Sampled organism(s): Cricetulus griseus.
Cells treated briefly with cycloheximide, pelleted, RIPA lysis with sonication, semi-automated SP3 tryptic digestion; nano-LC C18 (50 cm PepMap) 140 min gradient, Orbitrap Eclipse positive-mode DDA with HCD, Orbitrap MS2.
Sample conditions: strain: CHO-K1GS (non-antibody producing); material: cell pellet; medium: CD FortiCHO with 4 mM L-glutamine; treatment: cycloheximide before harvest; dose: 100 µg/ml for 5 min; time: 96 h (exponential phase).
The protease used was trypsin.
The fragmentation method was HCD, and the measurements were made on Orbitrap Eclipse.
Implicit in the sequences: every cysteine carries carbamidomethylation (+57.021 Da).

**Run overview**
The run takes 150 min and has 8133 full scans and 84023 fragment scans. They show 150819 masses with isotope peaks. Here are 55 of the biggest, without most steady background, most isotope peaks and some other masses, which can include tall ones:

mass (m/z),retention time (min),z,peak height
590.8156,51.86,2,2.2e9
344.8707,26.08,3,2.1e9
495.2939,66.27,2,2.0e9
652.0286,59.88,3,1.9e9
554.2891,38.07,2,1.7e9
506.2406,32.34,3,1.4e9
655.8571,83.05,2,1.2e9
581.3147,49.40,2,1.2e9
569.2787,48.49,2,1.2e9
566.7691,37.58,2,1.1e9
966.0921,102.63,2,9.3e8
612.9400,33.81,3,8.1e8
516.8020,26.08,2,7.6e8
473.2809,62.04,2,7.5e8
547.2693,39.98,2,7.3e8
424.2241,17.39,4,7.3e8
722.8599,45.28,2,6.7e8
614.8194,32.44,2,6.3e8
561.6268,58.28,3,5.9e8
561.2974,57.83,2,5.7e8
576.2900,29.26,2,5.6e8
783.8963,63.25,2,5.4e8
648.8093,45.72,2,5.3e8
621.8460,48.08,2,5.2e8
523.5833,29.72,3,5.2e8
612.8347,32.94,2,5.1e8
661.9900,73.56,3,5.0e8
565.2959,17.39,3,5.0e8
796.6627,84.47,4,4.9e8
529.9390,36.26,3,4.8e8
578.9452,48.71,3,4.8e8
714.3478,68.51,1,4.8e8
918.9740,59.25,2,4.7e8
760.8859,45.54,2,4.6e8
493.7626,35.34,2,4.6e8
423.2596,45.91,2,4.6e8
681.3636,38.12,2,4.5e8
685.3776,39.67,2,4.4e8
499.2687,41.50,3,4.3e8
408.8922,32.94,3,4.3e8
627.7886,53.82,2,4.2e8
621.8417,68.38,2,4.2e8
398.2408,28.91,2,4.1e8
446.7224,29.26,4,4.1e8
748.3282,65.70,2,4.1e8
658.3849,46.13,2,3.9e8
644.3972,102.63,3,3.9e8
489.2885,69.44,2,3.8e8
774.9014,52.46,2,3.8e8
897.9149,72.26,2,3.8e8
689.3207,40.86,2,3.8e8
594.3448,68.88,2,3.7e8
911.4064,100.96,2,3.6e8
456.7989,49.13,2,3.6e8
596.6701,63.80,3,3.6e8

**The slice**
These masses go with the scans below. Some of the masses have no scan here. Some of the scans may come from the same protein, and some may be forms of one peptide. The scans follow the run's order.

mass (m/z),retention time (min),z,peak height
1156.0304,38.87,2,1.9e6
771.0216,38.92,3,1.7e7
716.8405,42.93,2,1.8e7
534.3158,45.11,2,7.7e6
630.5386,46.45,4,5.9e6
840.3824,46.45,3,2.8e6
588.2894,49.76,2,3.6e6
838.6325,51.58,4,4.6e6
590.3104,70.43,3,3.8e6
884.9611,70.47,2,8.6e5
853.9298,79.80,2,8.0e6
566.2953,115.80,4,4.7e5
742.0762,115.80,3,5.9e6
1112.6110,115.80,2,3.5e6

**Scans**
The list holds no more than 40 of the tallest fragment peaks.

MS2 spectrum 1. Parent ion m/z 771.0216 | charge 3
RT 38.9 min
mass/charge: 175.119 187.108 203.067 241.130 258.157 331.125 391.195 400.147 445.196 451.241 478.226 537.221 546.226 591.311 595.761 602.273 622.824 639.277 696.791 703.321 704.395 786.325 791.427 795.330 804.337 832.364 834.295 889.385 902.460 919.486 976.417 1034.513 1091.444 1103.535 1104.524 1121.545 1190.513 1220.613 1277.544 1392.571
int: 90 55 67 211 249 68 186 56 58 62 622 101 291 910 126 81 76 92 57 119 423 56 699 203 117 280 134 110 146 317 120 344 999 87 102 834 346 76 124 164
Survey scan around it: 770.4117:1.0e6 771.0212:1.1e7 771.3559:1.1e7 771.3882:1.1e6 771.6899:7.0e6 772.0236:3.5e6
Best candidate: TRPSCTEGSDVSDQSILSSER
Match confidence: 99%
Also possible: n/a
Identified fragments:
y1	175.119
int. VS	187.108
int. SD	203.067
b2-17	241.130
b2	258.157
int. SDQ	331.125
y3	391.195
b8^2+	445.196
y8-18^2+	451.241
y4	478.226
b10-18^2+	537.221
b10^2+	546.226
y5	591.311
b11^2+	595.761
b5	602.273
b12^2+	639.277
b13^2+	696.791
b6	703.321
y6	704.395
y7	791.427
b15-18^2+	795.330
b15^2+	804.337
b7	832.364
b8	889.385
y8-17	902.460
y8	919.486
b9	976.417
y9	1034.513
b10	1091.444
y10-18	1103.535
y10-17	1104.524
y10	1121.545
b11	1190.513
y11	1220.613
b12	1277.544
b13	1392.571

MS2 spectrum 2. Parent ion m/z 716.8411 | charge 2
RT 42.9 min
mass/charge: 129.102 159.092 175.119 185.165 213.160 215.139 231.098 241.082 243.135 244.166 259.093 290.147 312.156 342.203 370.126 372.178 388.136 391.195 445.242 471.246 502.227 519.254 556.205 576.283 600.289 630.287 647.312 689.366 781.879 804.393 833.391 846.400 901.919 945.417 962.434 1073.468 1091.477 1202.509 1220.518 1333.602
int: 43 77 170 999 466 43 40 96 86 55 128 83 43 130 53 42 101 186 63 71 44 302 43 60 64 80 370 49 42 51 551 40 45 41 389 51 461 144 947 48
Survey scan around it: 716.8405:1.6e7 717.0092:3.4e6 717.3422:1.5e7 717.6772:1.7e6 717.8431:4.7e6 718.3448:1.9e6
Best candidate: VIEEEWQQTDR
Match confidence: 99%
Also possible: n/a
Identified fragments:
W immonium	159.092
y1	175.119
a2	185.165
b2	213.160
int. IE-28	215.139
int. EE-28	231.098
int. EE-18	241.082
int. IE	243.135
int. EE	259.093
y2	290.147
b3	342.203
int. EEE-18	370.126
int. IEE	372.178
int. EEE	388.136
y3	391.195
b4	471.246
y4-17	502.227
y4	519.254
b5	600.289
y5-17	630.287
y5	647.312
y6	833.391
y7-17	945.417
y7	962.434
y8-18	1073.468
y8	1091.477
y9-18	1202.509
y9	1220.518
y10	1333.602

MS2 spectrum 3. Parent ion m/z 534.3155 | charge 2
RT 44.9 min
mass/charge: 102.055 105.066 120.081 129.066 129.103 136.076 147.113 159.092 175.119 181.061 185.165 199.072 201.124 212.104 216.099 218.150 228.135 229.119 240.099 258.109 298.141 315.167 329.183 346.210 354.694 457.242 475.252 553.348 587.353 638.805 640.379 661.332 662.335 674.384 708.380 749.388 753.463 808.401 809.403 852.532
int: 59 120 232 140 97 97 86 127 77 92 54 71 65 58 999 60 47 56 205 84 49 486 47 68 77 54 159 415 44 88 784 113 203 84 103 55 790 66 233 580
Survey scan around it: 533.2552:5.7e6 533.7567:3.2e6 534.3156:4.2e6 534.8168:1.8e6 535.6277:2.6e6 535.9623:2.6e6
Best candidate: SQVISPPLAR
Match confidence: 99%
Also possible: n/a
Identified fragments:
y1	175.119
b2-17	199.072
int. IS	201.124
b2	216.099
int. QV	228.135
b3-17	298.141
b3	315.167
y5	553.348
y6	640.379
y7	753.463
y8	852.532
Likely interfering peptide: EQFWEQAK (2+), giving y1 147.113, y2 218.150, b2 258.109, y3 346.210, y4 475.252, y5 661.332, y6 808.401

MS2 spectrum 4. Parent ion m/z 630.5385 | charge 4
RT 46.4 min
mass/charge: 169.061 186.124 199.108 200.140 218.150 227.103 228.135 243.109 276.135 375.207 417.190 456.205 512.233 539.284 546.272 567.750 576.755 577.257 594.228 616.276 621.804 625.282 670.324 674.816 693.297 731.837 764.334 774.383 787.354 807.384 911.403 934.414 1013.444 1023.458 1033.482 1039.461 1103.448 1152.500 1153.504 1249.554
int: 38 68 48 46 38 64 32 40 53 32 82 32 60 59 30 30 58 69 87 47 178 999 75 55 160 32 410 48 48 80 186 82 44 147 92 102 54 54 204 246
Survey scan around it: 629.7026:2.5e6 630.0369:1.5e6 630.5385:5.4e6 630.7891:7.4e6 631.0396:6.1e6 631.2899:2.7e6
Best candidate: EGGSGSHVAFQNVPESEHMSSFAK
Match confidence: 90%
Also possible: n/a
Identified fragments:
b2-18	169.061
int. PE-28	199.108
y2-18	200.140
y2	218.150
int. PE	227.103
int. QN	243.109
int. FQ	276.135
y11^3+	417.190
b10-18^2+	456.205
y9^2+	512.233
y5	539.284
y10-18^2+	567.750
y10^2+	576.755
b12-18^2+	577.257
b7-18	594.228
y11-18^2+	616.276
y11^2+	625.282
y6	670.324
y12^2+	674.816
b8-18	693.297
y13^2+	731.837
b9-18	764.334
y14-17^2+	787.354
y7	807.384
b10-18	911.403
y9	1023.458
b11-18	1039.461
y10	1152.500
b12-18	1153.504
y11	1249.554
Likely interfering peptide: QVVCDLGNPMK (2+), giving b2 228.135, y3 375.207, y5 546.272, y7 774.383, y8 934.414, y9 1033.482

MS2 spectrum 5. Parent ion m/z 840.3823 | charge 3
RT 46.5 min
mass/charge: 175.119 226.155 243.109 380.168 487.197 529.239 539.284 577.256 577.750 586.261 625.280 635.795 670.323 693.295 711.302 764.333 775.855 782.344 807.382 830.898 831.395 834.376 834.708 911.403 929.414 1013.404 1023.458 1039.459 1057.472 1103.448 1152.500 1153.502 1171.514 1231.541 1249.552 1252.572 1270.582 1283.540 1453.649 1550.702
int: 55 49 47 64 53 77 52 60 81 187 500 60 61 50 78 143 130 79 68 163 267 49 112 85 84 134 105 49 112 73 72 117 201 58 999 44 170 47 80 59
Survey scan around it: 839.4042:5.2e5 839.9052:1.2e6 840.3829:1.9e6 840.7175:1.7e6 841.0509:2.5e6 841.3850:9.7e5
The same neutral mass as scan 4, in a different charge state and at about the same time. The peaks in common include that scan's y5, y6, y7, y9, y10, y11 and y11^2+.
Best candidate: EGGSGSHVAFQNVPESEHMSSFAK
Match confidence: 90%
Also possible: n/a
Identified fragments:
int. QN	243.109
b11^2+	529.239
y5	539.284
b12-18^2+	577.256
b12-17^2+	577.750
b12^2+	586.261
y11^2+	625.280
b13^2+	635.795
y6	670.323
b8-18	693.295
b8	711.302
b9-18	764.333
b9	782.344
y7	807.382
prec-18^3+	834.376
prec-17^3+	834.708
b10-18	911.403
b10	929.414
y9	1023.458
b11-18	1039.459
b11	1057.472
y10	1152.500
b12-18	1153.502
b12	1171.514
y11-18	1231.541
y11	1249.552
b13-18	1252.572
b13	1270.582

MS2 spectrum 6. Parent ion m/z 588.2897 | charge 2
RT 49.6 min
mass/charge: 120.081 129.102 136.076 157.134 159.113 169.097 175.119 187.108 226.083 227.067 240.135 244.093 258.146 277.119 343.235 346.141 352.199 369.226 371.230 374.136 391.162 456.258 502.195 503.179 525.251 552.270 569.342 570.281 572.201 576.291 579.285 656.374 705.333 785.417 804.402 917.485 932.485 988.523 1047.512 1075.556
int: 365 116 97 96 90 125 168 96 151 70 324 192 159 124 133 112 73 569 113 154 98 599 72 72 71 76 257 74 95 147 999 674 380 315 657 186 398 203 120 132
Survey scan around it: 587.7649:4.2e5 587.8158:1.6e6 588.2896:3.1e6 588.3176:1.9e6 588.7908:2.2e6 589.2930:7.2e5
Best candidate: QDFESLSPPR
Match confidence: 99%
Also possible: n/a
Identified fragments:
F immonium	120.081
y1	175.119
b2-18	226.083
b2-17	227.067
b2	244.093
int. FE	277.119
y3-17	352.199
y3	369.226
b3-17	374.136
b3	391.162
y4	456.258
b4-18	502.195
b4-17	503.179
y5	569.342
prec-18^2+	579.285
y6	656.374
y7	785.417
y8	932.485
y9	1047.512

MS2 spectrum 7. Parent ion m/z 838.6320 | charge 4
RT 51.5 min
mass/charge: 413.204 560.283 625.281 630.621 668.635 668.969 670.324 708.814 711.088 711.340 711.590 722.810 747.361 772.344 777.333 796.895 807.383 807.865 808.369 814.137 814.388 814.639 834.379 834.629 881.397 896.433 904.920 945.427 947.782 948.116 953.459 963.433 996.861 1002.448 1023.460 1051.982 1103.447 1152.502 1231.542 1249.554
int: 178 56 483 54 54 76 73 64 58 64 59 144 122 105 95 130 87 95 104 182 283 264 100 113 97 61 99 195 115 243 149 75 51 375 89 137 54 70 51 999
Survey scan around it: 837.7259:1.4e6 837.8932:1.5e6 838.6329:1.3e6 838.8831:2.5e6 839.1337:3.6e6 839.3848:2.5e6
Best candidate: LSET[Phospho]PPKEGGSGSHVAFQNVPESEHMSSFAK
Match confidence: 40%
Also possible: LS[Phospho]ETPPKEGGSGSHVAFQNVPESEHMSSFAK (prob. 25%); LSETPPKEGGS[Phospho]GSHVAFQNVPESEHMSSFAK (prob. 15%); LSETPPKEGGSGS[Phospho]HVAFQNVPESEHMSSFAK (prob. 10%)
The fragments leave the site open.
Identified fragments, assuming the first:
b4-98	413.204
y11^2+	625.281
b18^3+	630.621
b19^3+	668.635
b19^3+ isotope	668.969
y6	670.324
y19^3+	711.340
b14^2+	722.810
b15^2+	772.344
y7	807.383
b16^2+	807.865
b16^2+ isotope	808.369
prec-98^4+	814.137
prec-98^4+ isotope	814.388
prec-98^4+ 2nd isotope	814.639
prec-17^4+	834.379
prec-17^4+ isotope	834.629
b17^2+	881.397
b18-98^2+	896.433
y16^2+	904.920
b18^2+	945.427
y27^3+	947.782
y27^3+ isotope	948.116
b19-98^2+	953.459
b19^2+	1002.448
y9	1023.460
b20^2+	1051.982
y10	1152.502
y11-18	1231.542
y11	1249.554

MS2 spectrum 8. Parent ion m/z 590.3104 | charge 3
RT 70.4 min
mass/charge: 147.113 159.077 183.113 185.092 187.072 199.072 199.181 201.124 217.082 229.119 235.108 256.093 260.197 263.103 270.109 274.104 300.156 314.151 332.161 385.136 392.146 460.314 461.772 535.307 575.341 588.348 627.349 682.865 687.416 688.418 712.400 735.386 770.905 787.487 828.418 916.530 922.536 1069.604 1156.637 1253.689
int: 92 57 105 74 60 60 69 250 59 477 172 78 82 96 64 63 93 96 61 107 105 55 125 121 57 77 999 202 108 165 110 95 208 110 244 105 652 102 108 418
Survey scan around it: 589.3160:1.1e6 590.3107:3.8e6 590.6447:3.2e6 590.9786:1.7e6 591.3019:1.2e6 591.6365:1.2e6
Best candidate: IDASEPSFPLHDSILK
Match confidence: 99%
Also possible: n/a
Identified fragments:
y1	147.113
int. AS	159.077
int. PS	185.092
int. DA	187.072
int. SE-18	199.072
a2	201.124
int. SE	217.082
b2	229.119
int. SF	235.108
int. DAS-18	256.093
y2	260.197
int. DAS	274.104
b3	300.156
int. PSF-18	314.151
int. PSF	332.161
y4	460.314
y8^2+	461.772
y9^2+	535.307
y5	575.341
y11^2+	627.349
y12-18^2+	682.865
y6	712.400
y13^2+	735.386
y14^2+	770.905
y15^2+	828.418
y8	922.536
y9	1069.604
y10	1156.637
y11	1253.689

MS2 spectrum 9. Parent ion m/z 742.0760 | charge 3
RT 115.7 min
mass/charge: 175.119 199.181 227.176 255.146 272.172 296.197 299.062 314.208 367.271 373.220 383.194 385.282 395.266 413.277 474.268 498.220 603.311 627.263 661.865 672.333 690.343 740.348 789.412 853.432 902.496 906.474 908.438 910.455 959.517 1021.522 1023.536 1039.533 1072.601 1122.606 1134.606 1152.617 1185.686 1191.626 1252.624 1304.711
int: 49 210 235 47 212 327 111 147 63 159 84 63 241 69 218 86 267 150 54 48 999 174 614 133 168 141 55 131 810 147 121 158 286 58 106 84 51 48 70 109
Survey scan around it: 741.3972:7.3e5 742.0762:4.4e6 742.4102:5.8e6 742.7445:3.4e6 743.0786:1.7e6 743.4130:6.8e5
Best candidate: ILSVPAVDDEILGLVSETTPR
Match confidence: 99%
Also possible: n/a
Identified fragments:
y1	175.119
a2	199.181
b2	227.176
y2-17	255.146
y2	272.172
b3-18	296.197
b3	314.208
y3	373.220
int. PAVD	383.194
a4	385.282
b4-18	395.266
b4	413.277
y4	474.268
int. PAVDD	498.220
y5	603.311
int. PAVDDE	627.263
y6-18	672.333
y6	690.343
y7	789.412
y8	902.496
y17^2+	906.474
y9	959.517
b10-18	1021.522
b10	1039.533
y10	1072.601
b11-18	1134.606
b11	1152.617
y11	1185.686
b13-18	1304.711

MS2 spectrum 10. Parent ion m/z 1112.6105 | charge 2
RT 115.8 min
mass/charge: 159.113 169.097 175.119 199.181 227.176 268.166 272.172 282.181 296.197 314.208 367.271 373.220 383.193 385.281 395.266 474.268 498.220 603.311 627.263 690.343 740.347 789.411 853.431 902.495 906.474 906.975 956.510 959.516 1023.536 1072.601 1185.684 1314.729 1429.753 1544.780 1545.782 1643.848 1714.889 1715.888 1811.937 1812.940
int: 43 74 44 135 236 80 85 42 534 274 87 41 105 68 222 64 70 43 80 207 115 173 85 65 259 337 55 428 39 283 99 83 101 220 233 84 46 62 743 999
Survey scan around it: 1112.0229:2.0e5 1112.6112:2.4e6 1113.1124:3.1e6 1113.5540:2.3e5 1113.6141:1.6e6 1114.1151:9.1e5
The same neutral mass as scan 9, at another charge and at about the same time. Shared peaks include scan 9's y5, y6, y7, y8, y9, y10, y11 and y17^2+.
Best candidate: ILSVPAVDDEILGLVSETTPR
Match confidence: 99%
Also possible: n/a
Identified fragments:
int. PA	169.097
y1	175.119
a2	199.181
b2	227.176
int. VPA	268.166
y2	272.172
b3-18	296.197
b3	314.208
y3	373.220
int. PAVD	383.193
b4-18	395.266
y4	474.268
int. PAVDD	498.220
y5	603.311
int. PAVDDE	627.263
y6	690.343
y7	789.411
y8	902.495
y17^2+	906.474
y17^2+ isotope	906.975
y9	959.516
y10	1072.601
y11	1185.684
y12	1314.729
y13	1429.753
y14	1544.780
y14 isotope	1545.782
y15	1643.848
y16	1714.889
y16 isotope	1715.888
y17	1811.937
y17 isotope	1812.940

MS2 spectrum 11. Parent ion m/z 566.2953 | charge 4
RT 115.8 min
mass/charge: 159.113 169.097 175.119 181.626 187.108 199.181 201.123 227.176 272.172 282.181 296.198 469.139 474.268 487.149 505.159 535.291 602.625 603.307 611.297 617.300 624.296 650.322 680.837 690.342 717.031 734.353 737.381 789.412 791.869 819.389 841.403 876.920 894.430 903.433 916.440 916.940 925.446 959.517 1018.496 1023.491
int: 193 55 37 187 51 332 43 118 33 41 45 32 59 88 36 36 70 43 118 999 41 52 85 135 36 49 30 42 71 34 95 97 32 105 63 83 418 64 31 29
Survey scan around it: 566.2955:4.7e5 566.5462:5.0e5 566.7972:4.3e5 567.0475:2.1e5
Against scan 10, the neutral mass is about 37.95 Da heavier. Shared peaks include scan 10's b2, y1, y2, y4, y5, y6, y7 and y9. Shifted by that mass, divided by the ion's charge: scan 10's y17^2+ to 925.446.
Best candidate: ILSVPAVDDEILGLVSETTPR plus a calcium ion in place of two protons (+37.947 Da), site not determined
Match confidence: 90%
Also possible: n/a
Identified fragments:
int. SV-28	159.113
int. PA	169.097
y1	175.119
int. SV	187.108
a2	199.181
int. LS	201.123
b2	227.176
y2	272.172
b3-18	296.198
y4	474.268
y5	603.307
y6	690.342
y13^2+	734.353
y7	789.412
y14^2+	791.869
y15^2+	841.403
y16^2+	876.920
y17-18^2+	916.440
y17-17^2+	916.940
y17^2+	925.446
y9	959.517
y19^2+	1018.496

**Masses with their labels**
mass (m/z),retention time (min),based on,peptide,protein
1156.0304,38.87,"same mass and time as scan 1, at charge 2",TRPSCTEGSDVSDQSILSSER,"Lamina-associated polypeptide 2, isoforms beta/delta/epsilon/gamma (A0A061ILB0)"
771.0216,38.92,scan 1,TRPSCTEGSDVSDQSILSSER,"Lamina-associated polypeptide 2, isoforms beta/delta/epsilon/gamma (A0A061ILB0)"
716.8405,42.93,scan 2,VIEEEWQQTDR,"Lamina-associated polypeptide 2, isoforms beta/delta/epsilon/gamma (A0A061ILB0)"
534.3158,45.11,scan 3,SQVISPPLAR,"Lamina-associated polypeptide 2, isoforms beta/delta/epsilon/gamma (A0A061ILB0)"
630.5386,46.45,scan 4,EGGSGSHVAFQNVPESEHMSSFAK,"Lamina-associated polypeptide 2, isoforms beta/delta/epsilon/gamma (A0A061ILB0)"
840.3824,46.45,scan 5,EGGSGSHVAFQNVPESEHMSSFAK,"Lamina-associated polypeptide 2, isoforms beta/delta/epsilon/gamma (A0A061ILB0)"
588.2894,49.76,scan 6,QDFESLSPPR,"Lamina-associated polypeptide 2, isoforms beta/delta/epsilon/gamma (A0A061ILB0)"
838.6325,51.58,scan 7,LSET[Phospho]PPKEGGSGSHVAFQNVPESEHMSSFAK (site uncertain),"Lamina-associated polypeptide 2, isoforms beta/delta/epsilon/gamma (A0A061ILB0)"
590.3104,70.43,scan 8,IDASEPSFPLHDSILK,"Lamina-associated polypeptide 2, isoforms beta/delta/epsilon/gamma (A0A061ILB0)"
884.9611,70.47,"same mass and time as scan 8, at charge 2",IDASEPSFPLHDSILK,"Lamina-associated polypeptide 2, isoforms beta/delta/epsilon/gamma (A0A061ILB0)"
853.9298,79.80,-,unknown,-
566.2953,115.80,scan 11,"ILSVPAVDDEILGLVSETTPR, carrying a calcium ion in place of two protons (+37.947 Da) at an undetermined site","Lamina-associated polypeptide 2, isoforms beta/delta/epsilon/gamma (A0A061ILB0)"
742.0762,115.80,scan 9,ILSVPAVDDEILGLVSETTPR,"Lamina-associated polypeptide 2, isoforms beta/delta/epsilon/gamma (A0A061ILB0)"
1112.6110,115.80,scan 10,ILSVPAVDDEILGLVSETTPR,"Lamina-associated polypeptide 2, isoforms beta/delta/epsilon/gamma (A0A061ILB0)"

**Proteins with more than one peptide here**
- Scans 1, 2, 3, 4, 5, 6, 7, 8, 9, 10 and 11: 8 peptides of Lamina-associated polypeptide 2, isoforms beta/delta/epsilon/gamma (H671_1g3499, A0A061ILB0). These scans cover residues 335-355, 364-373, 416-425, 430-460, 483-509 and 528-548 of its 965 residues.